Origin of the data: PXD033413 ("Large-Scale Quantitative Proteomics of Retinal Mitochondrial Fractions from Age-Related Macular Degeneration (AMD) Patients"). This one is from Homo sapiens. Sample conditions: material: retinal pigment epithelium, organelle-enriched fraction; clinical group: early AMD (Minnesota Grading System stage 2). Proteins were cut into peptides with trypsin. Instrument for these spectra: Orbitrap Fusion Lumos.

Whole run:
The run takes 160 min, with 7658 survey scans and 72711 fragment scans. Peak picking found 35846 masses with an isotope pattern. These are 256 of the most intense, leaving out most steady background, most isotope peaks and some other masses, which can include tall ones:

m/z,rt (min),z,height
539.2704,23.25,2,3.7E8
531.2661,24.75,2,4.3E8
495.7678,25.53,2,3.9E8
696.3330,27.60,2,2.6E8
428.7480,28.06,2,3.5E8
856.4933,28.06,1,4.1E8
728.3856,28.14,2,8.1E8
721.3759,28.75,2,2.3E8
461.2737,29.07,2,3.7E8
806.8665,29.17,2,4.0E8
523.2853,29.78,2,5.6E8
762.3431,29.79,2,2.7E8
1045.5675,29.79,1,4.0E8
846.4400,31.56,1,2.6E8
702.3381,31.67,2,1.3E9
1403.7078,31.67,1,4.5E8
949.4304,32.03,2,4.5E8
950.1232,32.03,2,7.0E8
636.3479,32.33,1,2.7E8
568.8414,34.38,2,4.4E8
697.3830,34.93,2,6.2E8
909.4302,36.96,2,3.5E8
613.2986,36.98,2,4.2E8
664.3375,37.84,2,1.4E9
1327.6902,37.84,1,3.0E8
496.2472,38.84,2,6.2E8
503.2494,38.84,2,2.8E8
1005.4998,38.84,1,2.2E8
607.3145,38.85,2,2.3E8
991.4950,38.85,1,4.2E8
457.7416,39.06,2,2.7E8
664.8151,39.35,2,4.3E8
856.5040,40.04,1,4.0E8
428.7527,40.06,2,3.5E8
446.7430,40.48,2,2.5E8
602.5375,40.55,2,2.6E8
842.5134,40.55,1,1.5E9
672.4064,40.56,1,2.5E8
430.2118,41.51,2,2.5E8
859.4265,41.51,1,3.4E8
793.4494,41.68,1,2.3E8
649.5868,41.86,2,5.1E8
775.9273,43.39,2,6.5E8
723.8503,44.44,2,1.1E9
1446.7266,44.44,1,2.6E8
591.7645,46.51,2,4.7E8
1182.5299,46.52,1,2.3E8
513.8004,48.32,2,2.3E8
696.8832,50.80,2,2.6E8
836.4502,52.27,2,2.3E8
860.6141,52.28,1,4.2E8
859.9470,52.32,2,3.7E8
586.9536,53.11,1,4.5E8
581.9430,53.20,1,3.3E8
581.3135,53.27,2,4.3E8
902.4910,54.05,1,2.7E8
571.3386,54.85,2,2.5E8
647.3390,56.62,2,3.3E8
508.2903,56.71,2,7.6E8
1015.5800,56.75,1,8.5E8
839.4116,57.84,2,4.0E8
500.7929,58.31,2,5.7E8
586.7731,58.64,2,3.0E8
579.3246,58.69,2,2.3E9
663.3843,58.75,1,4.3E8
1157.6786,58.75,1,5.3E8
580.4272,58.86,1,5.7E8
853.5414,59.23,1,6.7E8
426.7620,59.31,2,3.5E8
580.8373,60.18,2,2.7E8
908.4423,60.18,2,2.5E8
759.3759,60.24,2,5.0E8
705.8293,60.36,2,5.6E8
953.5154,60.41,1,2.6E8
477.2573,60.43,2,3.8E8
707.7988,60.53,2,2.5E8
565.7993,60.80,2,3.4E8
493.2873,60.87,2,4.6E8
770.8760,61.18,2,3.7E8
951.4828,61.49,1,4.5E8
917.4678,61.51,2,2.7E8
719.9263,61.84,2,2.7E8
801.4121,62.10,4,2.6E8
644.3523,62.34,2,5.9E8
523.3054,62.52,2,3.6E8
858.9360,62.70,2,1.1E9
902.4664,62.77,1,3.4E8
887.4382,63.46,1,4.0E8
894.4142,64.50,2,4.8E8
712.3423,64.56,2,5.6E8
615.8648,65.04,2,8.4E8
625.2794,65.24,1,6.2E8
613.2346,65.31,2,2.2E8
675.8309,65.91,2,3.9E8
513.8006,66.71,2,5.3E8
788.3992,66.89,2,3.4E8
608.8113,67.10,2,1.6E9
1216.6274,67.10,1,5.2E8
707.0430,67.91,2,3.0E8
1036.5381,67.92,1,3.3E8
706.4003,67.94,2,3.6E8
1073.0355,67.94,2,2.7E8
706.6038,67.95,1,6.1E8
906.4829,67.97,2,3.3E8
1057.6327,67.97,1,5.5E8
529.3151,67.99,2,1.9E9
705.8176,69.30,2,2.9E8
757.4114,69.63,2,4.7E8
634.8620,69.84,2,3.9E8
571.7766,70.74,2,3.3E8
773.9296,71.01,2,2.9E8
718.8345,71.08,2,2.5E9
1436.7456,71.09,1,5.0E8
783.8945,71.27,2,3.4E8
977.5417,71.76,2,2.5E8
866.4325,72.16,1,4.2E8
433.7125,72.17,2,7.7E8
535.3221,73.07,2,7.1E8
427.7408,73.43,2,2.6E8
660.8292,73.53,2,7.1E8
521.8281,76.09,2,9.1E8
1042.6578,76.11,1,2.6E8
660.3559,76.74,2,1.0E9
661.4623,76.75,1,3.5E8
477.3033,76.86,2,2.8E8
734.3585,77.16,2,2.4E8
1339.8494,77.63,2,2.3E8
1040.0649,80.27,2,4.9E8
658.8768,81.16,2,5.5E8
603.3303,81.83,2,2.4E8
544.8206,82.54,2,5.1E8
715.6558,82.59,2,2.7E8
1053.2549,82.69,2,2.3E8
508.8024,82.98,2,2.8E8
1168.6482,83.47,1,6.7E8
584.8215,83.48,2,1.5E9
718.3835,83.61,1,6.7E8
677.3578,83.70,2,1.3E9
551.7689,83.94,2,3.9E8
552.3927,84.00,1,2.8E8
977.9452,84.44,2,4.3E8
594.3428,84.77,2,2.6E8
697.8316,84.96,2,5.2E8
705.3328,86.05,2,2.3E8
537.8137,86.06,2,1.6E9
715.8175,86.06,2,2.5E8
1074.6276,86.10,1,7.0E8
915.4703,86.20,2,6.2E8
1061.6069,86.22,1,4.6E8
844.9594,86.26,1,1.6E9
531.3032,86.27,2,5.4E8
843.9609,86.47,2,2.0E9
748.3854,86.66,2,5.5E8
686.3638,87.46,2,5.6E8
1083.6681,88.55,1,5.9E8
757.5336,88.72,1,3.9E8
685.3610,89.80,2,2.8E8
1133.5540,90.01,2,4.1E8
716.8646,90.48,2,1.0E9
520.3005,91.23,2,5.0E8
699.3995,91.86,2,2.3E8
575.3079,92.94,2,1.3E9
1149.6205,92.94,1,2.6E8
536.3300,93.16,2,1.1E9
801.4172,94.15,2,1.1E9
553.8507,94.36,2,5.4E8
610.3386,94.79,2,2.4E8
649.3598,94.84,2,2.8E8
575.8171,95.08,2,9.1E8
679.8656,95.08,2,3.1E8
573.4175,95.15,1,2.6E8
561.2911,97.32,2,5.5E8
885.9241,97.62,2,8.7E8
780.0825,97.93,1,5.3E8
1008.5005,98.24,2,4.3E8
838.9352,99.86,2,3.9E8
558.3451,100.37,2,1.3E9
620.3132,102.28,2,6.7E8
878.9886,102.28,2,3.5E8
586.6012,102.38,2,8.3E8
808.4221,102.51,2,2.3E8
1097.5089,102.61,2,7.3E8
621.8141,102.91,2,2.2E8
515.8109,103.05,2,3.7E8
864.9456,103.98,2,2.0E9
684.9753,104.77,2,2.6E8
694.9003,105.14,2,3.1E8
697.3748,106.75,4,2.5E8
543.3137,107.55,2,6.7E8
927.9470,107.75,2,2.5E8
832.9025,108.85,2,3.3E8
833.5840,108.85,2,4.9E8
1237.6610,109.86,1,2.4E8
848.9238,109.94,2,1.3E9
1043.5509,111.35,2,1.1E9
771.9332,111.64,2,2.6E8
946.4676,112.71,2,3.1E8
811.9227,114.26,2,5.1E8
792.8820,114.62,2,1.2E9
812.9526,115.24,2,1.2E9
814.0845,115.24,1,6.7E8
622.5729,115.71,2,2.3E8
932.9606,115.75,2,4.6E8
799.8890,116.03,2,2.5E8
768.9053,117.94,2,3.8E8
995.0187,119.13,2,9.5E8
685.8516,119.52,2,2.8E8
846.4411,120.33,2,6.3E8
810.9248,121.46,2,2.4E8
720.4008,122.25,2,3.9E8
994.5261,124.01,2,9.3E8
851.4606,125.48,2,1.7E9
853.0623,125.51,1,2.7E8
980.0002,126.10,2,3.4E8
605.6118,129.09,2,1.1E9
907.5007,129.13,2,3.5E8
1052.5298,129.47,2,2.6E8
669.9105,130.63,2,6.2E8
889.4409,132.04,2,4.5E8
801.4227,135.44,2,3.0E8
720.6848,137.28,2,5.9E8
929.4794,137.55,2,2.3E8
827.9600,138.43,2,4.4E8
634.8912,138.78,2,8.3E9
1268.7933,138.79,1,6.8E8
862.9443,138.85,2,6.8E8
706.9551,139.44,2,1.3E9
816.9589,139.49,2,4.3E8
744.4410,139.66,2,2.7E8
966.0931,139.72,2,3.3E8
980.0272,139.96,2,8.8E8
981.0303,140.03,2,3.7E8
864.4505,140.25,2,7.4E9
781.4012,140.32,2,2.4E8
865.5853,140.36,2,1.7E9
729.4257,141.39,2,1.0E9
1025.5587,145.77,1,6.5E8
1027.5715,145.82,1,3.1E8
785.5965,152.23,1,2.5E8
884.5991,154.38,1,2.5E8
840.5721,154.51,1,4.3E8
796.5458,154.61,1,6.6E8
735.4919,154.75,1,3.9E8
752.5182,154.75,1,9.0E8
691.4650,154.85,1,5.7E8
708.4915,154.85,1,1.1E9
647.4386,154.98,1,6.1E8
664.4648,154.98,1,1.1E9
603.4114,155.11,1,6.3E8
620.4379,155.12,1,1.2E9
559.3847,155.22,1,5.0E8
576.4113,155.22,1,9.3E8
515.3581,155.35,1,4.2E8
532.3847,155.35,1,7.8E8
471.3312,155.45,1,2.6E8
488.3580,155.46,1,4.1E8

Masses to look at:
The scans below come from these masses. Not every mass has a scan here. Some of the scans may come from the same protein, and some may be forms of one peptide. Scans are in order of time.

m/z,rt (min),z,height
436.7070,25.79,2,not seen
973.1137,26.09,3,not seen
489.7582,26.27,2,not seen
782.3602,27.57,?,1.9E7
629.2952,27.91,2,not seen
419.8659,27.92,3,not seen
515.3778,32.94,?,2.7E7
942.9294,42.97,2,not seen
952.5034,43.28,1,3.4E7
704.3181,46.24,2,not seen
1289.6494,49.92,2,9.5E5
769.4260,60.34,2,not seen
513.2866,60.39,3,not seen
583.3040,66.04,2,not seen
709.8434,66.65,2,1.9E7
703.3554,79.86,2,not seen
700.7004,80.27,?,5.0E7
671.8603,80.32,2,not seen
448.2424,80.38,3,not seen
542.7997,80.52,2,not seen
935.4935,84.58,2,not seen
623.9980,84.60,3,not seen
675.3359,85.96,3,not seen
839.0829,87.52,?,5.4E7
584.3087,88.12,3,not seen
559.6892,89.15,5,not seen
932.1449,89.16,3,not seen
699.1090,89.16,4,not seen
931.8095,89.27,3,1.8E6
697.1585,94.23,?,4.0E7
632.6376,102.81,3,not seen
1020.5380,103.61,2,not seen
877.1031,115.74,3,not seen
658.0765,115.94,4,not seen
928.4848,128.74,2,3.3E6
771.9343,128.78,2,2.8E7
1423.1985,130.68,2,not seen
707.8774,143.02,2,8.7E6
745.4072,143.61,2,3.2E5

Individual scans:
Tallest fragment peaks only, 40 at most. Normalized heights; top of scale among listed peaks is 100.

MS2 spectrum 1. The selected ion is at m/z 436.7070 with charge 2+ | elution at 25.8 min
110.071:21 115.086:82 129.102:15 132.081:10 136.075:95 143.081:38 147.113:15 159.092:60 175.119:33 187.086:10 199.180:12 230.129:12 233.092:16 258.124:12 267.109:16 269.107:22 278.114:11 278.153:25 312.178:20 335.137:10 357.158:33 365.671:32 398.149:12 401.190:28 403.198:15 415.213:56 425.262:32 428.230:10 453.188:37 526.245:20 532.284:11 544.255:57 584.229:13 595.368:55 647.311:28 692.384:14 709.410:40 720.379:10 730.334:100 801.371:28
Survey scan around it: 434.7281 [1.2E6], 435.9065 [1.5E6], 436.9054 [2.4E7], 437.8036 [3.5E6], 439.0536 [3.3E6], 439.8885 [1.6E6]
Best candidate: AAWEHMK (confident, 99%)
Fragment assignments:
110.071 → imm(H)
115.086 → a2
129.102 → y1-18
143.081 → b2
147.113 → y1
159.092 → imm(W)
230.129 → internal AW-28
258.124 → internal AW
267.109 → internal EH
269.107 → internal HM
278.153 → y2
357.158 → y5-17(2+)
365.671 → y5(2+)
398.149 → internal EHM
401.190 → y6(2+)
415.213 → y3
453.188 → internal WEH
526.245 → y4-18
544.255 → y4
584.229 → internal WEHM
730.334 → y5
801.371 → y6
Probably co-isolated: YNGLIHR, charge 2, m/z 436.74; its peaks: y1 175.119, b2 278.114, y2 312.178, b3 335.137, y3 425.262, y5 595.368, y6 709.410

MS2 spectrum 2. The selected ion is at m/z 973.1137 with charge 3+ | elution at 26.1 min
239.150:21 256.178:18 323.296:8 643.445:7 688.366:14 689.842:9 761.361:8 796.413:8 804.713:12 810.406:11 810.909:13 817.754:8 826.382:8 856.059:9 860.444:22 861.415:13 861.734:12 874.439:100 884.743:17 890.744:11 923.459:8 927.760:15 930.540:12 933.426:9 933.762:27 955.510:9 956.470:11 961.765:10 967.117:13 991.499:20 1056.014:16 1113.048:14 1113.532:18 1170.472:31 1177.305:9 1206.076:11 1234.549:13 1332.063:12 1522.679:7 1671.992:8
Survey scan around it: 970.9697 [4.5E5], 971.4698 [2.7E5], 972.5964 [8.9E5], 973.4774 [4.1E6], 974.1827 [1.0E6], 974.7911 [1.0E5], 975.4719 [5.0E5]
Best candidate: VRPPQEEQEREQLQPHENGEGNSET (fairly confident, 90%)
Fragment assignments:
239.150 → b2-17
256.178 → b2
689.842 → b11(2+)
810.406 → b13(2+)
810.909 → b13(2+) iso1
874.439 → b14(2+)
967.117 → prec-18(3+)
991.499 → b16(2+)
1056.014 → b17(2+)
1113.048 → b18(2+)
1170.472 → y11
1206.076 → b20(2+)
1234.549 → y21(2+)

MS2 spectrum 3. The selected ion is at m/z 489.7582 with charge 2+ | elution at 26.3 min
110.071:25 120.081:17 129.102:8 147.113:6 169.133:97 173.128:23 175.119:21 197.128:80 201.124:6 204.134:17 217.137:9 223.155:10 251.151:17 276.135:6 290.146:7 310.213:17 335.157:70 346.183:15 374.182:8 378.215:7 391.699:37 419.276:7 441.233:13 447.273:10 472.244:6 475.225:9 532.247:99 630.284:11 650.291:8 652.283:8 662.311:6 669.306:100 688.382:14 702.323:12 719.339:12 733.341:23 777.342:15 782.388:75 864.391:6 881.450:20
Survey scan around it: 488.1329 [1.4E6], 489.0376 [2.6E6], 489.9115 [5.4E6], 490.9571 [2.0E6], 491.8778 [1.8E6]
Best candidate: PVLHGEGNR (confident, 99%)
Fragment assignments:
110.071 → imm(H)
169.133 → a2
175.119 → y1
197.128 → b2
223.155 → internal LH-28
251.151 → internal LH
310.213 → b3
335.157 → y6(2+)
346.183 → y3
391.699 → y7(2+)
419.276 → a4
441.233 → y8(2+)
447.273 → b4
475.225 → y4
532.247 → y5
652.283 → y6-17
669.306 → y6
782.388 → y7
881.450 → y8

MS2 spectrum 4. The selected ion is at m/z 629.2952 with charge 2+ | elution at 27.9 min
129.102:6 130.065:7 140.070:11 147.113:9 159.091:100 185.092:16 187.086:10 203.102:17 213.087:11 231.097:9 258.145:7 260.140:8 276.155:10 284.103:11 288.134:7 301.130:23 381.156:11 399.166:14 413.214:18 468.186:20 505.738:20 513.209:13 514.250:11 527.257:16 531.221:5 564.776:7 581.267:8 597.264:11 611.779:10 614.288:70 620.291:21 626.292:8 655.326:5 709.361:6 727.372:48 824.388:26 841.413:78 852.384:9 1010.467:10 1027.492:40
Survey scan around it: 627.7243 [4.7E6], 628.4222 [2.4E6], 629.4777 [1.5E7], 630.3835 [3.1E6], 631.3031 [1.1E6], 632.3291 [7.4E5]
Best candidate: ETWNLSNHEK (confident, 99%)
Fragment assignments:
129.102 → y1-18
147.113 → y1
159.091 → imm(W)
203.102 → a2
213.087 → b2-18
231.097 → b2
258.145 → y2-18
260.140 → internal TW-28
276.155 → y2
288.134 → internal TW
301.130 → internal WN
399.166 → b3-18
413.214 → y3
468.186 → internal SNHE
505.738 → y8-17(2+)
513.209 → b4-18
514.250 → y8(2+)
527.257 → y4
531.221 → b4
564.776 → y9(2+)
597.264 → y5-17
614.288 → y5
620.291 → prec-18(2+)
626.292 → b5-18
709.361 → y6-18
727.372 → y6
824.388 → y7-17
841.413 → y7
1010.467 → y8-17
1027.492 → y8

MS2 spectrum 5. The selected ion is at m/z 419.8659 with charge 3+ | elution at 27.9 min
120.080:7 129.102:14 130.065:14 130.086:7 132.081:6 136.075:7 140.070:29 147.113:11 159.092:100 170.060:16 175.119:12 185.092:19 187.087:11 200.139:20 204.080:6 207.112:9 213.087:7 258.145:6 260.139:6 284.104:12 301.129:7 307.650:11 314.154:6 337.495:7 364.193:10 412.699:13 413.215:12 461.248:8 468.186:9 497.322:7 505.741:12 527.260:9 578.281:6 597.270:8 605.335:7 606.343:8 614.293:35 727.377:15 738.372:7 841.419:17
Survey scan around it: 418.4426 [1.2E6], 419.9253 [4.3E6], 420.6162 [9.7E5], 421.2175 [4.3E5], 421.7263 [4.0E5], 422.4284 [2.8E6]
The same neutral mass as scan 4, in a different charge state and at about the same time. Shared peaks include scan 4's y1, y3, y4, y5, y6 and y7.
Best candidate: ETWNLSNHEK (confident, 99%)
Fragment assignments:
129.102 → y1-18
130.086 → y1-17
147.113 → y1
159.092 → imm(W)
207.112 → y3(2+)
213.087 → b2-18
258.145 → y2-18
301.129 → internal WN
307.650 → y5(2+)
364.193 → y6(2+)
412.699 → y7-17(2+)
413.215 → y3
468.186 → internal SNHE
505.741 → y8-17(2+)
527.260 → y4
597.270 → y5-17
614.293 → y5
727.377 → y6
841.419 → y7

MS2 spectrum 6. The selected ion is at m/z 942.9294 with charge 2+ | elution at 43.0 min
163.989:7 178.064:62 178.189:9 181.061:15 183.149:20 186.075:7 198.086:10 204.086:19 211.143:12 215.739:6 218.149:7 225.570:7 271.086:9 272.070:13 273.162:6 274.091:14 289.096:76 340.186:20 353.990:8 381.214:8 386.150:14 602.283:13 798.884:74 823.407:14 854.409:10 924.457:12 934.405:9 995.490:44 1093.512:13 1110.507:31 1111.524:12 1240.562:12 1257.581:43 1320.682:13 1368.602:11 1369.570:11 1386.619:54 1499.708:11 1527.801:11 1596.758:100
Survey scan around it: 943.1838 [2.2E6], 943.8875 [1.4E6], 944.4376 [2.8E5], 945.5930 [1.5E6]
Best candidate: C(cam)QPIEFDATGNRDYAK (confident, 99%)
Fragment assignments:
183.149 → internal PI-28
211.143 → internal PI
218.149 → y2
271.086 → b2-18
272.070 → b2-17
289.096 → b2
340.186 → internal PIE
381.214 → y3
386.150 → b3
602.283 → internal PIEFD
798.884 → y14(2+)
823.407 → y7
854.409 → y15-17(2+)
924.457 → y8
934.405 → prec-17(2+)
995.490 → y9
1110.507 → y10
1240.562 → y11-17
1257.581 → y11
1368.602 → y12-18
1386.619 → y12
1499.708 → y13
1596.758 → y14

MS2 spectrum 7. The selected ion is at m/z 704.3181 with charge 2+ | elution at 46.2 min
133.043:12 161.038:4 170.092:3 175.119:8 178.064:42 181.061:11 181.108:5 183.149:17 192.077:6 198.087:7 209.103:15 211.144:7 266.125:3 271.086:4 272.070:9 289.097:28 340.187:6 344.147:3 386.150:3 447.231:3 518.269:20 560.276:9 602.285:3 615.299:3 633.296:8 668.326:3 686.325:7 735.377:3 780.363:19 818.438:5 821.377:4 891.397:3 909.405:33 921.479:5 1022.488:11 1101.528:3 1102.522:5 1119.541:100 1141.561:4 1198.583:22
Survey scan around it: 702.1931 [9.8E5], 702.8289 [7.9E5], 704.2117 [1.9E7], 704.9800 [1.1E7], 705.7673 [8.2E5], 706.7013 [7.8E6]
Compared with scan 6, the neutral mass is about 477.22 Da lighter. The peaks in common include that scan's b2 and b3. Moved by the same mass: scan 6's y8 to 447.231 (y4 here), y9 to 518.269 (y5 here), y10 to 633.296 (y6 here), y11 to 780.363 (y7 here), y12 to 909.405 (y8 here).
Best candidate: C(cam)QPIEFDATGNR (confident, 99%)
Fragment assignments:
133.043 → a1
175.119 → y1
183.149 → internal PI-28
211.144 → internal PI
271.086 → b2-18
272.070 → b2-17
289.097 → b2
340.187 → internal PIE
386.150 → b3
447.231 → y4
518.269 → y5
560.276 → y10(2+)
602.285 → internal PIEFD
615.299 → y11-18(2+)
633.296 → y6
780.363 → y7
891.397 → y8-18
909.405 → y8
1022.488 → y9
1101.528 → y10-18
1102.522 → y10-17
1119.541 → y10

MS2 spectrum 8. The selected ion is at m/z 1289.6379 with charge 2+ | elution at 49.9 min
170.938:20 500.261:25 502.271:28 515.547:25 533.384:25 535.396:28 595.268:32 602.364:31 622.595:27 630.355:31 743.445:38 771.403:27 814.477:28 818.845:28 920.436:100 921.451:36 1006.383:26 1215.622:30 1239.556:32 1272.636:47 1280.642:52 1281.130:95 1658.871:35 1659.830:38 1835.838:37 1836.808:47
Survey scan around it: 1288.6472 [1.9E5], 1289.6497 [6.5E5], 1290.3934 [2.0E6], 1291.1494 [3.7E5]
Best candidate: KPYQLIAQDNETEKPIDSETKM (tentative, 60%); or something else (tentative, 40%)
Fragment assignments:
595.268 → y5
602.364 → a5
630.355 → b5
743.445 → b6
814.477 → b7
920.436 → y8
1280.642 → prec-18(2+)
1281.130 → prec-17(2+)
1658.871 → b14
1835.838 → y16

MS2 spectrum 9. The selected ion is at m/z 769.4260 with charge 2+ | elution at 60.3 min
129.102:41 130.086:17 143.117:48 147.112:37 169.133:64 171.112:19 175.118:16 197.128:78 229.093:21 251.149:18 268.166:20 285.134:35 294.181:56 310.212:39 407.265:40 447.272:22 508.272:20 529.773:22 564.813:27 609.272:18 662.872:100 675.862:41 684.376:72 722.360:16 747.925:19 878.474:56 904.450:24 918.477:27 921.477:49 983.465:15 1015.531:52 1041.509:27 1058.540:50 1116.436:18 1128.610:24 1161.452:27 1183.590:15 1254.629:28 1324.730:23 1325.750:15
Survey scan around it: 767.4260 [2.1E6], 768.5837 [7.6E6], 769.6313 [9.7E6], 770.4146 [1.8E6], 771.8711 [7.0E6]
Best candidate: AVPVLHGEGNR(cit)LFK (tentative, 60%); or AVPVLHGEGN(deam)RLFK (doubtful, 30%)
Fragment assignments, taking the likeliest candidate:
129.102 → y1-18
130.086 → y1-17
143.117 → a2
147.112 → y1
171.112 → b2
268.166 → b3
294.181 → y2
310.212 → internal PVL
407.265 → y3
447.272 → internal PVLH
529.773 → y9(2+)
675.862 → y12-17(2+)
684.376 → y12(2+)
904.450 → y8-17
921.477 → y8
1041.509 → y9-17
1058.540 → y9

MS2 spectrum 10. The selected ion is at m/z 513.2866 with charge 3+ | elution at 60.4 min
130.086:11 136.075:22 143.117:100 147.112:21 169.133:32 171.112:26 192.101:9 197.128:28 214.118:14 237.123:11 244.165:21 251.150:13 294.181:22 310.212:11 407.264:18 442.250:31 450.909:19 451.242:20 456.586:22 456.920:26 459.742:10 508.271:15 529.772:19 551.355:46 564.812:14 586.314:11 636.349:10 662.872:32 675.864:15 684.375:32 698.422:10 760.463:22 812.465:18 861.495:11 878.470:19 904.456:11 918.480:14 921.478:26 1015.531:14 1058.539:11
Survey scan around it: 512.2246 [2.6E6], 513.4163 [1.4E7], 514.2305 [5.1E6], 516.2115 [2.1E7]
Best candidate: AVPVLHGEGNR(cit)LFK (fairly confident, 90%); or AVPVLHGEGN(deam)RLFK (doubtful, 5%)
Fragment assignments, taking the likeliest candidate:
130.086 → y1-17
143.117 → a2
147.112 → y1
171.112 → b2
294.181 → y2
310.212 → internal PVL
407.264 → y3
456.586 → y12(3+)
456.920 → y12(3+) iso1
529.772 → y9(2+)
586.314 → y10(2+)
675.864 → y12-17(2+)
684.375 → y12(2+)
904.456 → y8-17
921.478 → y8
1058.539 → y9

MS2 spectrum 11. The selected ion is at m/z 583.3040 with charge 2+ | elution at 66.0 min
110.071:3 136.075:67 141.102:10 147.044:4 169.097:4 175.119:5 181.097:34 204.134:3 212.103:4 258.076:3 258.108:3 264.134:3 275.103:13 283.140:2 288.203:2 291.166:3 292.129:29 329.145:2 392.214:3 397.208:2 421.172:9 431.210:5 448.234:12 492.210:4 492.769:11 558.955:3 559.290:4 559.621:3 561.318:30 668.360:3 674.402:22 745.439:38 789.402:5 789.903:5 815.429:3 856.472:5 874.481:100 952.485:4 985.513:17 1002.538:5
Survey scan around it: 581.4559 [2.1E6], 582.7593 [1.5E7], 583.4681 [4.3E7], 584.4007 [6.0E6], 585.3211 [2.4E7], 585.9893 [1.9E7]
Best candidate: YQEAIIC(cam)LR (confident, 99%)
Fragment assignments:
136.075 → imm(Y)
175.119 → y1
258.108 → internal QE
264.134 → a2
275.103 → b2-17
288.203 → y2
292.129 → b2
329.145 → internal QEA
421.172 → b3
431.210 → y3-17
448.234 → y3
492.210 → b4
492.769 → y8-18(2+)
561.318 → y4
674.402 → y5
745.439 → y6
856.472 → y7-18
874.481 → y7
985.513 → y8-17
1002.538 → y8
Probably co-isolated: APPNATLEHFYLTSGK, charge 3, m/z 582.63; its peaks: b2 169.097, y2 204.134, y3 291.166, y4 392.214, y6 668.360, y7 815.429, y8 952.485

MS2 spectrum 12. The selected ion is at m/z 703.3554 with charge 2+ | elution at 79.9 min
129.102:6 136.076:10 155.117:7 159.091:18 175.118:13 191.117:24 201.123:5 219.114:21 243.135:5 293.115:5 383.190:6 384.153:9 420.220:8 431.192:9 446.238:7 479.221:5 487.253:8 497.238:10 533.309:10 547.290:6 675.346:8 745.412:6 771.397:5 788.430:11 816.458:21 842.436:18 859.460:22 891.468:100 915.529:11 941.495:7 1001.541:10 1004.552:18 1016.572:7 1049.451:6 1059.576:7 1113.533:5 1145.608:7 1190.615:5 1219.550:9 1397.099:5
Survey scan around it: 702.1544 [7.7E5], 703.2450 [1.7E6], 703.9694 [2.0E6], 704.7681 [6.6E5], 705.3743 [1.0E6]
Best candidate: GGTGELPNFITGSR (fairly confident, 90%)
Fragment assignments:
175.118 → y1
384.153 → b5-18
420.220 → y4
446.238 → y8(2+)
497.238 → b6-18
533.309 → y5
891.468 → y8
1004.552 → y9
1190.615 → y11

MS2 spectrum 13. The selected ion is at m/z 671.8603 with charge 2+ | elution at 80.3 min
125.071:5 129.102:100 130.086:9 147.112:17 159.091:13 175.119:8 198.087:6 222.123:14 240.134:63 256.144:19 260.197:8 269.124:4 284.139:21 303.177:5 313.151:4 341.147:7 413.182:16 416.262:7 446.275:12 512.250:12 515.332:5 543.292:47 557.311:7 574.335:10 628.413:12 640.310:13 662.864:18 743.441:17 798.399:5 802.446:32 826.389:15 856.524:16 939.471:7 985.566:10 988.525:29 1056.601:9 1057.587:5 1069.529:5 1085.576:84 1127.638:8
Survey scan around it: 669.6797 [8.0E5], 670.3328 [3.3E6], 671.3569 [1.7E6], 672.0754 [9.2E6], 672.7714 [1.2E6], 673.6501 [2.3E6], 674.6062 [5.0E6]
Best candidate: EKPWEVQWLK (confident, 99%)
Fragment assignments:
129.102 → y1-18
130.086 → y1-17
147.112 → y1
159.091 → imm(W)
240.134 → b2-18
256.144 → internal PW-28
260.197 → y2
284.139 → internal PW
413.182 → internal PWE
446.275 → y3
512.250 → internal PWEV
543.292 → y8(2+)
557.311 → y4-17
574.335 → y4
640.310 → internal PWEVQ
802.446 → y6
826.389 → internal PWEVQW
988.525 → y7
1085.576 → y8

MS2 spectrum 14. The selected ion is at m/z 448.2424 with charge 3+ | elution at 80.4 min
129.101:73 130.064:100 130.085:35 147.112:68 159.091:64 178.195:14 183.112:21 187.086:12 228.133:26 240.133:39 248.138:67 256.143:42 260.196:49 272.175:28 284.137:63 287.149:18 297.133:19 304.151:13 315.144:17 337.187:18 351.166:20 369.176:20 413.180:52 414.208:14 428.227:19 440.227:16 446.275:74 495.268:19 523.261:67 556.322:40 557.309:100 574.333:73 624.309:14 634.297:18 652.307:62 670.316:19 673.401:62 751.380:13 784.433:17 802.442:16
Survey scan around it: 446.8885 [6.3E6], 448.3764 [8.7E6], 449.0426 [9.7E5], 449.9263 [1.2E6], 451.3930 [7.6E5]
The same neutral mass as scan 13, in a different charge state and at about the same time. Shared peaks include that scan's y1, y2, y3, y4 and y6.
Best candidate: EKPWEVQWLK (confident, 99%)
Fragment assignments:
129.101 → y1-18
130.085 → y1-17
147.112 → y1
159.091 → imm(W)
228.133 → internal VQ
240.133 → b2-18
256.143 → internal PW-28
260.196 → y2
284.137 → internal PW
287.149 → internal QW-28
315.144 → internal QW
337.187 → b3-18
413.180 → internal PWE
414.208 → internal VQW
428.227 → internal QWL
446.275 → y3
523.261 → b4-18
556.322 → y4-18
557.309 → y4-17
574.333 → y4
652.307 → b5-18
670.316 → b5
673.401 → y5
751.380 → b6-18
784.433 → y6-18
802.442 → y6

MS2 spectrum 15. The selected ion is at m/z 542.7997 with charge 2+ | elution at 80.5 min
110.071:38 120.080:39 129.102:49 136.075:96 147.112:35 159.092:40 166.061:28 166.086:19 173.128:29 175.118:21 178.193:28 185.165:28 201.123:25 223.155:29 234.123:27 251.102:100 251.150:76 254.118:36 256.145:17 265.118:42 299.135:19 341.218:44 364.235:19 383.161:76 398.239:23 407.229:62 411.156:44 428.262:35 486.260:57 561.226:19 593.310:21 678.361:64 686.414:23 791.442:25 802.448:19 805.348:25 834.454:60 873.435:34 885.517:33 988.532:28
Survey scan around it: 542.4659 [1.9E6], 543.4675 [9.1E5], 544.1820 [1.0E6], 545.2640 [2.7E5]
Best candidate: LHLQWPYK (confident, 99%)
Fragment assignments:
110.071 → imm(H)
129.102 → y1-18
136.075 → imm(Y)
147.112 → y1
159.092 → imm(W)
223.155 → a2
251.150 → b2
364.235 → b3
407.229 → y3
486.260 → y7(2+)
593.310 → y4
834.454 → y6

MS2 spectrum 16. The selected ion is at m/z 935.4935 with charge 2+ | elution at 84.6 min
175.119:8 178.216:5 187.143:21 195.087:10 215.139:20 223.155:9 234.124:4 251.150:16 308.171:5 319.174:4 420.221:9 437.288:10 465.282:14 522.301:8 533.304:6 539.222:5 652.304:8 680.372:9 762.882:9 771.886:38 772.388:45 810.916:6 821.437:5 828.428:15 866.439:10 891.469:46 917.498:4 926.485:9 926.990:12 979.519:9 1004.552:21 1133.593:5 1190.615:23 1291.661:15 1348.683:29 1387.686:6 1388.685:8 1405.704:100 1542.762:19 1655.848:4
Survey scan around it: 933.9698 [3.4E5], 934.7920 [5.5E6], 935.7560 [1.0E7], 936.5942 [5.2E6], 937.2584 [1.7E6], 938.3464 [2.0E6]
Compared with scan 12, this peptide measures about 464.28 Da heavier. Recurring here: scan 12's y1, y4, y5, y8 and y9.
Best candidate: TILHGGTGELPNFITGSR (confident, 99%)
Fragment assignments:
175.119 → y1
187.143 → a2
195.087 → internal HG
215.139 → b2
223.155 → internal LH-28
251.150 → internal LH
308.171 → internal LHG
319.174 → y3
420.221 → y4
437.288 → a4
465.282 → b4
522.301 → b5
533.304 → y5
680.372 → b7
762.882 → y15-18(2+)
771.886 → y15(2+)
772.388 → y15(2+) iso1
828.428 → y16(2+)
866.439 → b9
891.469 → y8
926.485 → prec-18(2+)
926.990 → prec-18(2+) iso1
979.519 → b10
1004.552 → y9
1133.593 → y10
1190.615 → b12
1291.661 → y12
1348.683 → y13
1387.686 → y14-18
1388.685 → y14-17
1405.704 → y14
1542.762 → y15
1655.848 → y16

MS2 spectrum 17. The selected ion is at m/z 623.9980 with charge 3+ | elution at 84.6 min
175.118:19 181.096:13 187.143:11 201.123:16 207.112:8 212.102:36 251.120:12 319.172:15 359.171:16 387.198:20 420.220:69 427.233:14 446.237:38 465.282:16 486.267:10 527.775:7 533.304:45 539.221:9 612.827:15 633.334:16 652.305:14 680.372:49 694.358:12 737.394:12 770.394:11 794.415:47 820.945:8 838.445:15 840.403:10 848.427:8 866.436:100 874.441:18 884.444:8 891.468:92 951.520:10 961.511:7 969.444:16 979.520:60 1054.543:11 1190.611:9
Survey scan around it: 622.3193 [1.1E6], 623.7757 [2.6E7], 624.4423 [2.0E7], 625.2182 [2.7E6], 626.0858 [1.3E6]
The same neutral mass as scan 16, at another charge and at about the same time. The peaks in common include that scan's b9, b10, b12, y1, y3, y4, y5 and y8.
Best candidate: TILHGGTGELPNFITGSR (confident, 99%)
Fragment assignments:
175.118 → y1
187.143 → a2
212.102 → internal PN
319.172 → y3
359.171 → internal PNF
420.220 → y4
446.237 → y8(2+)
465.282 → b4
533.304 → y5
680.372 → b7
694.358 → y14-18(2+)
737.394 → b8
794.415 → y7
838.445 → a9
866.436 → b9
874.441 → y8-17
891.468 → y8
951.520 → a10
961.511 → b10-18
979.520 → b10
1190.611 → b12
Probably co-isolated: YC(cam)GKPYTYAYGLGLNHFVPDR, charge 4, m/z 623.55; its peaks: y3 387.198, y4 486.267, y5 633.334, y6 770.394, y9 1054.543

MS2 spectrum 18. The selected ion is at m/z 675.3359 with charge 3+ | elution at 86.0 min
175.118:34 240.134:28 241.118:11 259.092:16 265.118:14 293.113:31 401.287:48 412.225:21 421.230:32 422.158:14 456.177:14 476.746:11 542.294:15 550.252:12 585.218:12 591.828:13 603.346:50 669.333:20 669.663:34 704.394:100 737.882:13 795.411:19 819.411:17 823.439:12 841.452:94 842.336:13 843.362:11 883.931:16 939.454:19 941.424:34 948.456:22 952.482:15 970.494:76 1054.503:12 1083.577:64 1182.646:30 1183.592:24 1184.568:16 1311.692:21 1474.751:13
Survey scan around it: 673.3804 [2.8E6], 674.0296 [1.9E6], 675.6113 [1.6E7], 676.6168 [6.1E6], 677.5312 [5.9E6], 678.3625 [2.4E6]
Best candidate: KEEYYEVLEHTSDILR (confident, 99%)
Fragment assignments:
175.118 → y1
240.134 → b2-18
241.118 → b2-17
259.092 → internal EE
265.118 → internal EY-28
293.113 → internal EY
401.287 → y3
412.225 → y7-18(2+)
421.230 → y7(2+)
422.158 → internal EEY
456.177 → internal EYY
476.746 → y8-18(2+)
542.294 → y9(2+)
550.252 → b4
585.218 → internal EEYY
591.828 → y10(2+)
603.346 → y5
669.333 → prec-18(3+)
669.663 → prec-17(3+)
704.394 → y6
737.882 → y12(2+)
819.411 → y13(2+)
823.439 → y7-18
841.452 → y7
883.931 → y14(2+)
939.454 → y15-18(2+)
941.424 → b7
948.456 → y15(2+)
952.482 → y8-18
970.494 → y8
1054.503 → b8
1083.577 → y9
1182.646 → y10
1311.692 → y11
1474.751 → y12

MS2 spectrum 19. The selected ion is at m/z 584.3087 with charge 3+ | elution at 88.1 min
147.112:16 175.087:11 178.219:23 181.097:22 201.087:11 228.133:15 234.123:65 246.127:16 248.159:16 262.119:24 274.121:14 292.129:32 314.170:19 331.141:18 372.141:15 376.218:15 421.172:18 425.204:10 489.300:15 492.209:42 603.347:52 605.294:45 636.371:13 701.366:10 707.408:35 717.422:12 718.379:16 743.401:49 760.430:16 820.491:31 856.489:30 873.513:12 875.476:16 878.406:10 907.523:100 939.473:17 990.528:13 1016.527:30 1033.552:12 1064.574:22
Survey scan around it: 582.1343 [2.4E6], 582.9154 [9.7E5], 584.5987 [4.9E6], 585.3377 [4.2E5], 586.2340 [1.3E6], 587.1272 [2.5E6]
Against scan 11, this peptide measures about 585.31 Da heavier. Shared peaks include that scan's b2, b3 and b4. Moved by the same mass: that scan's y1 to 760.430 (y6 here), y2 to 873.513 (y7 here), y3 to 1033.552 (y8 here).
Best candidate: YQEAIIC(cam)LR(cit)NLQTK (fairly confident, 90%)
Fragment assignments:
147.112 → y1
201.087 → internal EA
228.133 → internal NL
248.159 → y2
274.121 → b2-18
292.129 → b2
314.170 → internal EAI
376.218 → y3
421.172 → b3
489.300 → y4
492.209 → b4
603.347 → y5
605.294 → b5
718.379 → b6
743.401 → y6-17
760.430 → y6
856.489 → y7-17
873.513 → y7
878.406 → b7
1016.527 → y8-17
1033.552 → y8

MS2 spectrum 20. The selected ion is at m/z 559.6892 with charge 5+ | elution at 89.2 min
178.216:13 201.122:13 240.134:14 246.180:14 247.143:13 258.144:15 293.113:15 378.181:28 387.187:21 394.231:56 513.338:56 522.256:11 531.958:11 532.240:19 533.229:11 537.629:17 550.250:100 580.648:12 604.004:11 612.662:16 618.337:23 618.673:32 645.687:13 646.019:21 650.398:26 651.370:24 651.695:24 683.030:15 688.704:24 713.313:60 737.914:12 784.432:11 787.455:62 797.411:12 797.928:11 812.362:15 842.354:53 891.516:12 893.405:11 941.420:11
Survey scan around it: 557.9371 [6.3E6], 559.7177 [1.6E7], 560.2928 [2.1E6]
Best candidate: KEEYYEVLEHTSDILRHHPGIVK at M+2 (fairly confident, 90%)
Fragment assignments:
240.134 → b2-18
246.180 → y2
258.144 → b2
293.113 → internal EY
387.187 → b3
394.231 → y7(2+)
513.338 → y5
522.256 → a4
532.240 → b4-18
550.250 → b4
650.398 → y6
713.313 → b5
787.455 → y7
812.362 → b13(2+)
842.354 → b6
941.420 → b7

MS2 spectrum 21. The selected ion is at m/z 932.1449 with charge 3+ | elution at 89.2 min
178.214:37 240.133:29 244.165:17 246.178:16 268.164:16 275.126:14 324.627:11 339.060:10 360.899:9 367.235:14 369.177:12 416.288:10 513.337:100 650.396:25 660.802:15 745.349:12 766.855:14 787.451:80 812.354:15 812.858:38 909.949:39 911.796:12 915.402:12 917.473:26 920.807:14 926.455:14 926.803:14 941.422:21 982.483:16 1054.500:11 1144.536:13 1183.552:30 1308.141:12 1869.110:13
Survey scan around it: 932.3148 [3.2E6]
Best candidate: KEEYYEVLEHTSDILRHHPGIVK at M+2 (fairly confident, 90%)
Fragment assignments:
240.133 → b2-18
246.178 → y2
268.164 → internal PGI
275.126 → internal HH
367.235 → internal PGIV
369.177 → b3-18
416.288 → y4
513.337 → y5
650.396 → y6
660.802 → b10(2+)
787.451 → y7
812.354 → b13(2+)
812.858 → b13(2+) iso1
941.422 → b7
1054.500 → b8
1183.552 → b9

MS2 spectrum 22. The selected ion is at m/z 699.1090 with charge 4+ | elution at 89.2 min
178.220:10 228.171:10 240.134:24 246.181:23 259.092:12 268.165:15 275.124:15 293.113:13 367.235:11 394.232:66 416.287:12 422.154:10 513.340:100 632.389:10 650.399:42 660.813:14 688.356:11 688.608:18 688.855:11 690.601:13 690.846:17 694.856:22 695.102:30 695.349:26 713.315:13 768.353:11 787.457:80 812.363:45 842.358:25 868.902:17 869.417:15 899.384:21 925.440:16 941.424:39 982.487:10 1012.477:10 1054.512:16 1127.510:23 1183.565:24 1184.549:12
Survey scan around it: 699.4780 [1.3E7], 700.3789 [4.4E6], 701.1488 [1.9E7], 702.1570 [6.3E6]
Best candidate: KEEYYEVLEHTSDILR(cit)HHPGIVK (fairly confident, 90%)
Fragment assignments:
228.171 → y2-18
240.134 → b2-18
246.181 → y2
259.092 → internal EE
268.165 → internal PGI
275.124 → internal HH
293.113 → internal EY
367.235 → internal PGIV
394.232 → y7(2+)
416.287 → y4
422.154 → internal EEY
513.340 → y5
650.399 → y6
660.813 → b10(2+)
694.856 → prec-17(4+)
695.102 → prec-17(4+) iso1
695.349 → prec-17(4+) iso2
713.315 → b5
787.457 → y7
812.363 → b13(2+)
842.358 → b6
868.902 → b14(2+)
925.440 → b15(2+)
941.424 → b7
1054.512 → b8
1183.565 → b9

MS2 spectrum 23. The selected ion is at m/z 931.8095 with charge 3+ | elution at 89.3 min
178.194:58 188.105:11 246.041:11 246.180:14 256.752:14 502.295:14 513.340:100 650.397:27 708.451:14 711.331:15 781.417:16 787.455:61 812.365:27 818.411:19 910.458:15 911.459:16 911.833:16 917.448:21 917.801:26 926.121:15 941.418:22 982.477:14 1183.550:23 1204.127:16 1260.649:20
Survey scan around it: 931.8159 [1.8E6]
Best candidate: KEEYYEVLEHTSDILRHHPGIVK at M+1 (fairly confident, 90%)
Fragment assignments:
246.180 → y2
513.340 → y5
650.397 → y6
711.331 → b11(2+)
787.455 → y7
812.365 → b13(2+)
941.418 → b7
1183.550 → b9

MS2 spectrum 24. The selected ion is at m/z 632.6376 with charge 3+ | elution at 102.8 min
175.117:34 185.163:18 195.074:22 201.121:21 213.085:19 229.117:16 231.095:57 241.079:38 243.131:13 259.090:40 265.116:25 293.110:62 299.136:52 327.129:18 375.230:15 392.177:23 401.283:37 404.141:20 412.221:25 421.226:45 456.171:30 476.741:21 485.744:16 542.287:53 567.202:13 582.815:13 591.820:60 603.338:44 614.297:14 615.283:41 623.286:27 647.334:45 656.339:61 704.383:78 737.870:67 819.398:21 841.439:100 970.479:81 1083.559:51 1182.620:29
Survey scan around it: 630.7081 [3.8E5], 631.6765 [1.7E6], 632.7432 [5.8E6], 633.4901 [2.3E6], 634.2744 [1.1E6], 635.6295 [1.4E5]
Against scan 18, the neutral mass is about 128.09 Da lighter. The peaks in common include scan 18's y7(2+), y8, y9, y9(2+), y10, y10(2+), y12(2+) and y13(2+).
Best candidate: EEYYEVLEHTSDILR (confident, 99%)
Fragment assignments:
175.117 → y1
201.121 → internal EV-28
229.117 → internal EV
231.095 → a2
241.079 → b2-18
243.131 → internal LE
259.090 → b2
265.116 → internal EY-28
293.110 → internal EY
299.136 → internal YY-28
327.129 → internal YY
392.177 → internal YEV
401.283 → y3
404.141 → b3-18
412.221 → y7-18(2+)
421.226 → y7(2+)
456.171 → internal EYY
476.741 → y8-18(2+)
485.744 → y8(2+)
542.287 → y9(2+)
567.202 → b4-18
582.815 → y10-18(2+)
591.820 → y10(2+)
603.338 → y5
647.334 → y11-18(2+)
656.339 → y11(2+)
704.383 → y6
737.870 → y12(2+)
819.398 → y13(2+)
841.439 → y7
970.479 → y8
1083.559 → y9
1182.620 → y10

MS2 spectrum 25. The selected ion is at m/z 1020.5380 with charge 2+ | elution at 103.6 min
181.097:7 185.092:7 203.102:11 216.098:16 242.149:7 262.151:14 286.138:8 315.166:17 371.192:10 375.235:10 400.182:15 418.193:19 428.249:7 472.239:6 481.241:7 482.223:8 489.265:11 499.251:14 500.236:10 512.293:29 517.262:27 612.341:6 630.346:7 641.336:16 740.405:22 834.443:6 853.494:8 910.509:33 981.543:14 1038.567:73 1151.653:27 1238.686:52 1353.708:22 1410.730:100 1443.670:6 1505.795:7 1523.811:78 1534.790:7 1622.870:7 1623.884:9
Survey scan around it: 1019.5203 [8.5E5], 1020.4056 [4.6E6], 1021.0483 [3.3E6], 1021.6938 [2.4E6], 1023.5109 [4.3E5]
Best candidate: TTTNVLGDSLGAGIVEHLSR (confident, 99%)
Fragment assignments:
185.092 → b2-18
203.102 → b2
216.098 → internal TN
242.149 → internal LGA
262.151 → y2
286.138 → b3-18
315.166 → internal TNV
375.235 → y3
400.182 → b4-18
418.193 → b4
428.249 → internal TNVL
489.265 → a5
499.251 → b5-18
500.236 → b5-17
512.293 → y4
517.262 → b5
612.341 → b6-18
630.346 → b6
641.336 → y5
740.405 → y6
853.494 → y7
910.509 → y8
981.543 → y9
1038.567 → y10
1151.653 → y11
1238.686 → y12
1353.708 → y13
1410.730 → y14
1505.795 → y15-18
1523.811 → y15
1622.870 → y16
1623.884 → y16 iso1

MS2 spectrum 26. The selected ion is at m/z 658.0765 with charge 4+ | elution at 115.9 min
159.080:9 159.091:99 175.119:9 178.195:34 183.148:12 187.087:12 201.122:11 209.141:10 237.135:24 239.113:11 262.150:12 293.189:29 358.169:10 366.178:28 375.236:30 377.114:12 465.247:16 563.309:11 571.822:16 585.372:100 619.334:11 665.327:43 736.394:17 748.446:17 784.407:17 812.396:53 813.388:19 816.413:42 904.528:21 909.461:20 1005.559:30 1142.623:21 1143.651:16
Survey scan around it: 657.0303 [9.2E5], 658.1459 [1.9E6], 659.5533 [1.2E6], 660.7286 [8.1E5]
Best candidate: VHEVAEFWC(cam)DTIHTGVYPILSR (confident, 99%)
Fragment assignments:
159.091 → imm(W)
175.119 → y1
201.122 → internal LS
209.141 → a2
237.135 → b2
239.113 → internal HT
262.150 → y2
293.189 → y5(2+)
366.178 → b3
375.236 → y3
377.114 → internal C(cam)DT
465.247 → b4
563.309 → y10-17(2+)
571.822 → y10(2+)
585.372 → y5
665.327 → b6
736.394 → y13(2+)
748.446 → y6
812.396 → b7
816.413 → y14(2+)
904.528 → y8
909.461 → y15(2+)
1142.623 → y10

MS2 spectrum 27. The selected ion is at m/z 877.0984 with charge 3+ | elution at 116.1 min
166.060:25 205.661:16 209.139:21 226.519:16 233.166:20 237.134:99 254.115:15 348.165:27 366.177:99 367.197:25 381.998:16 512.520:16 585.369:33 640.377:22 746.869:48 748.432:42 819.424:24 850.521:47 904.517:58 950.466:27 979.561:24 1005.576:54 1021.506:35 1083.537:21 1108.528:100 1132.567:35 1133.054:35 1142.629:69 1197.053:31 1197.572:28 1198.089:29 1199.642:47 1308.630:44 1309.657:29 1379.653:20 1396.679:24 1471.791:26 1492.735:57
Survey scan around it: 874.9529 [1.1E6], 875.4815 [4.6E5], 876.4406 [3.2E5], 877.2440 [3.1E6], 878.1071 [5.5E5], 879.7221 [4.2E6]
Same neutral mass as scan 26, in a different charge state and at about the same time. The peaks in common include that scan's b2, b3, y5, y6, y8 and y10.
Best candidate: VHEVAEFWC(cam)DTIHTGVYPILSR (fairly confident, 90%)
Fragment assignments:
209.139 → a2
237.134 → b2
348.165 → b3-18
366.177 → b3
585.369 → y5
748.432 → y6
904.517 → y8
1005.576 → y9
1132.567 → y19(2+)
1142.629 → y10
1471.791 → y13

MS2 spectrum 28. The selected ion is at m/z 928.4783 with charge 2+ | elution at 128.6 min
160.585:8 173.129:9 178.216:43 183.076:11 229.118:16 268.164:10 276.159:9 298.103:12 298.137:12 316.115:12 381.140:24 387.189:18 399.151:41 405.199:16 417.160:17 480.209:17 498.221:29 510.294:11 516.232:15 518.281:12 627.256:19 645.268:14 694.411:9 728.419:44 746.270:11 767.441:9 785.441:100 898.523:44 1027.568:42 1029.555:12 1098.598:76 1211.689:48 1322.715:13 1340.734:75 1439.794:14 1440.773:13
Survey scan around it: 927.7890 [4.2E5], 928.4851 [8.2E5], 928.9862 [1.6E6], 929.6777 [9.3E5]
Best candidate: EADTVELAELGPLLEEK (confident, 99%)
Fragment assignments:
183.076 → b2-18
229.118 → internal VE
268.164 → internal LGP
276.159 → y2
298.103 → b3-18
316.115 → b3
387.189 → y3-18
399.151 → b4-18
405.199 → y3
417.160 → b4
498.221 → b5-18
516.232 → b5
518.281 → y4
627.256 → b6-18
645.268 → b6
728.419 → y6
767.441 → y7-18
785.441 → y7
898.523 → y8
1027.568 → y9
1098.598 → y10
1211.689 → y11
1322.715 → y12-18
1340.734 → y12
1439.794 → y13

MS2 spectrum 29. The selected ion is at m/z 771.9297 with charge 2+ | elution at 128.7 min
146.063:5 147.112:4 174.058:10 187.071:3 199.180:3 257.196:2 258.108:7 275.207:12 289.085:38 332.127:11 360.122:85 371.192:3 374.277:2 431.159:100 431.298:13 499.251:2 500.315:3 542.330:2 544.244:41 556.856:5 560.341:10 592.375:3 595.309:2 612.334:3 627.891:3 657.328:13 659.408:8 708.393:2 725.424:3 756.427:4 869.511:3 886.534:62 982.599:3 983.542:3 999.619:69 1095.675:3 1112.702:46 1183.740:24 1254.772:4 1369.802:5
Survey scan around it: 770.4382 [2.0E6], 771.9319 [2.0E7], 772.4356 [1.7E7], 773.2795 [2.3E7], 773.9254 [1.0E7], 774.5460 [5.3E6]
Best candidate: (ac)-MDAALLLNVEGVKK (confident, 99%)
Fragment assignments:
146.063 → a1
147.112 → y1
174.058 → b1
187.071 → internal DA
257.196 → y2-18
258.108 → internal DAA
275.207 → y2
289.085 → b2
332.127 → a3
360.122 → b3
371.192 → internal DAAL
374.277 → y3
431.159 → b4
431.298 → y4
500.315 → y9(2+)
542.330 → y5-18
544.244 → b5
556.856 → y10(2+)
560.341 → y5
592.375 → y11(2+)
627.891 → y12(2+)
657.328 → b6
659.408 → y6
756.427 → y7-17
869.511 → y8-17
886.534 → y8
982.599 → y9-17
999.619 → y9
1095.675 → y10-17
1112.702 → y10
1183.740 → y11
1254.772 → y12
1369.802 → y13

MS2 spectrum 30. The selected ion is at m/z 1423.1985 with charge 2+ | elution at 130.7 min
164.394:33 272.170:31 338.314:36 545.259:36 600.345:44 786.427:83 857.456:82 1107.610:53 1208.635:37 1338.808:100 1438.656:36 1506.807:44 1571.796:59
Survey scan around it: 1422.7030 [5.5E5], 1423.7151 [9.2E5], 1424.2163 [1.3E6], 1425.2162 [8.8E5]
Best candidate: SINTEVVAC(cam)SVDSQFTHLAWINTPR (fairly confident, 90%)
Fragment assignments:
272.170 → y2
545.259 → b5
600.345 → y5
786.427 → y6
857.456 → y7
1107.610 → y9
1208.635 → y10

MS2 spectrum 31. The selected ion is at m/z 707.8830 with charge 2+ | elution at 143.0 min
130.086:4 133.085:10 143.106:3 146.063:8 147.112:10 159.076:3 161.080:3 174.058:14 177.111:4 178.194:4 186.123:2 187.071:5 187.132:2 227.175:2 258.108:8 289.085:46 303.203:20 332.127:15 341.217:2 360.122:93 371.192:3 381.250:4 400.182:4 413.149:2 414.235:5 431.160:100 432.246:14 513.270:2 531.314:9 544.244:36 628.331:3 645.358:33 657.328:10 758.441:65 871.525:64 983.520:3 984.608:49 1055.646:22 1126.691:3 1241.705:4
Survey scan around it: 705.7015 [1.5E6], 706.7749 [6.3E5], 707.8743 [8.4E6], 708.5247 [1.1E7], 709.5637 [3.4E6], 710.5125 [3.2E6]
Compared with scan 29, this peptide measures about 128.09 Da lighter. Recurring here: scan 29's b1, b2, b3, b4, b5, b6 and y1. Moved by the same mass: that scan's y4 to 303.203 (y3 here), y5 to 432.246 (y4 here), y6 to 531.314 (y5 here), y8 to 758.441 (y7 here), y9 to 871.525 (y8 here).
Best candidate: (ac)-MDAALLLNVEGVK (confident, 99%)
Fragment assignments:
130.086 → y1-17
146.063 → a1
147.112 → y1
159.076 → internal DA-28
174.058 → b1
187.071 → internal DA
227.175 → internal LL
258.108 → internal DAA
289.085 → b2
303.203 → y3
332.127 → a3
341.217 → internal LLN
360.122 → b3
371.192 → internal DAAL
400.182 → internal NVEG
413.149 → b4-18
414.235 → y4-18
431.160 → b4
432.246 → y4
531.314 → y5
544.244 → b5
628.331 → y6-17
645.358 → y6
657.328 → b6
758.441 → y7
871.525 → y8
983.520 → b9
984.608 → y9
1055.646 → y10
1126.691 → y11
1241.705 → y12

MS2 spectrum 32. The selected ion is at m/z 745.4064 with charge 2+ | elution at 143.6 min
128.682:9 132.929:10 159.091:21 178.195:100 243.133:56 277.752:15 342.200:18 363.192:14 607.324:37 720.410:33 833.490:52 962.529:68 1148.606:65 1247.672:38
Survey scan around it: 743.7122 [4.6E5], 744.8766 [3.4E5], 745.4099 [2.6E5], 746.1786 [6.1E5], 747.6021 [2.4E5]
Best candidate: LEVWEILLTSMR (confident, 99%)
Fragment assignments:
159.091 → imm(W)
243.133 → b2
342.200 → b3
607.324 → y5
720.410 → y6
833.490 → y7
962.529 → y8
1148.606 → y9
1247.672 → y10

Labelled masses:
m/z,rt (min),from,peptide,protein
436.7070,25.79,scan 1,AAWEHMK,HSD17B4
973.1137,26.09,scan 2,VRPPQEEQEREQLQPHENGEGNSET,ITGAV
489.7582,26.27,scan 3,PVLHGEGNR,AIPL1
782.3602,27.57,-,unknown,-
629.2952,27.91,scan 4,ETWNLSNHEK,AIPL1
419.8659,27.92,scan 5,ETWNLSNHEK,AIPL1
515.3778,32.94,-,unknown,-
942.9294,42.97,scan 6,C(cam)QPIEFDATGNRDYAK,ITGAV
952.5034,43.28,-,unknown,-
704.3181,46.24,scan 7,C(cam)QPIEFDATGNR,ITGAV
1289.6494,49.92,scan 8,KPYQLIAQDNETEKPIDSETKM (uncertain),"SLC1A3, if the peptide is right"
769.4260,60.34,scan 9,AVPVLHGEGNR(cit)LFK (site uncertain),AIPL1
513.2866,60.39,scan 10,AVPVLHGEGNR(cit)LFK (site uncertain),AIPL1
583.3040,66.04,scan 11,YQEAIIC(cam)LR,AIPL1
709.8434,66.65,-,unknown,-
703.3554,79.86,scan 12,GGTGELPNFITGSR,AIPL1
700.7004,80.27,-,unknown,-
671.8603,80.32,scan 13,EKPWEVQWLK,AIPL1
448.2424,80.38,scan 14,EKPWEVQWLK,AIPL1
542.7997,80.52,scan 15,LHLQWPYK,ITGAV
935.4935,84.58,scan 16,TILHGGTGELPNFITGSR,AIPL1
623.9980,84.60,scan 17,TILHGGTGELPNFITGSR,AIPL1
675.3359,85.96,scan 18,KEEYYEVLEHTSDILR,AIPL1
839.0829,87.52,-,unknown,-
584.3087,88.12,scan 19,YQEAIIC(cam)LR(cit)NLQTK,AIPL1
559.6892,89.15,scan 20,KEEYYEVLEHTSDILRHHPGIVK at M+2,AIPL1
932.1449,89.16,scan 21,KEEYYEVLEHTSDILRHHPGIVK at M+2,AIPL1
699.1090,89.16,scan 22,KEEYYEVLEHTSDILR(cit)HHPGIVK,AIPL1
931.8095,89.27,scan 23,KEEYYEVLEHTSDILRHHPGIVK at M+1,AIPL1
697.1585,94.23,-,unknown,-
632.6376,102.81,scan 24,EEYYEVLEHTSDILR,AIPL1
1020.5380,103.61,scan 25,TTTNVLGDSLGAGIVEHLSR,SLC1A3
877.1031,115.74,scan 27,VHEVAEFWC(cam)DTIHTGVYPILSR,AIPL1
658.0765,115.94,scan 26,VHEVAEFWC(cam)DTIHTGVYPILSR,AIPL1
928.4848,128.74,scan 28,EADTVELAELGPLLEEK,ADIPOR1
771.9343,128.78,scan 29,(ac)-MDAALLLNVEGVKK,AIPL1
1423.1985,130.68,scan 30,SINTEVVAC(cam)SVDSQFTHLAWINTPR,PRDX4
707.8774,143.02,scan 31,(ac)-MDAALLLNVEGVK,AIPL1
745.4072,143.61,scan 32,LEVWEILLTSMR,AIPL1

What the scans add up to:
- Scans 2, 6, 7 and 15: 4 peptides of Integrin alpha-V (ITGAV, P06756). These scans cover residues 97-112, 825-832 and 1024-1048 of its 1048 residues.
- Scans 3, 4, 5, 9, 10, 11, 12, 13, 14, 16, 17, 18, 19, 20, 21, 22, 23, 24, 26, 27, 29, 31 and 32: 15 peptides of Aryl-hydrocarbon-interacting protein-like 1 (AIPL1, Q9NZN9). These scans cover residues 1-32, 69-102, 165-174, 177-190, 201-224 and 243-265 of its 384 residues.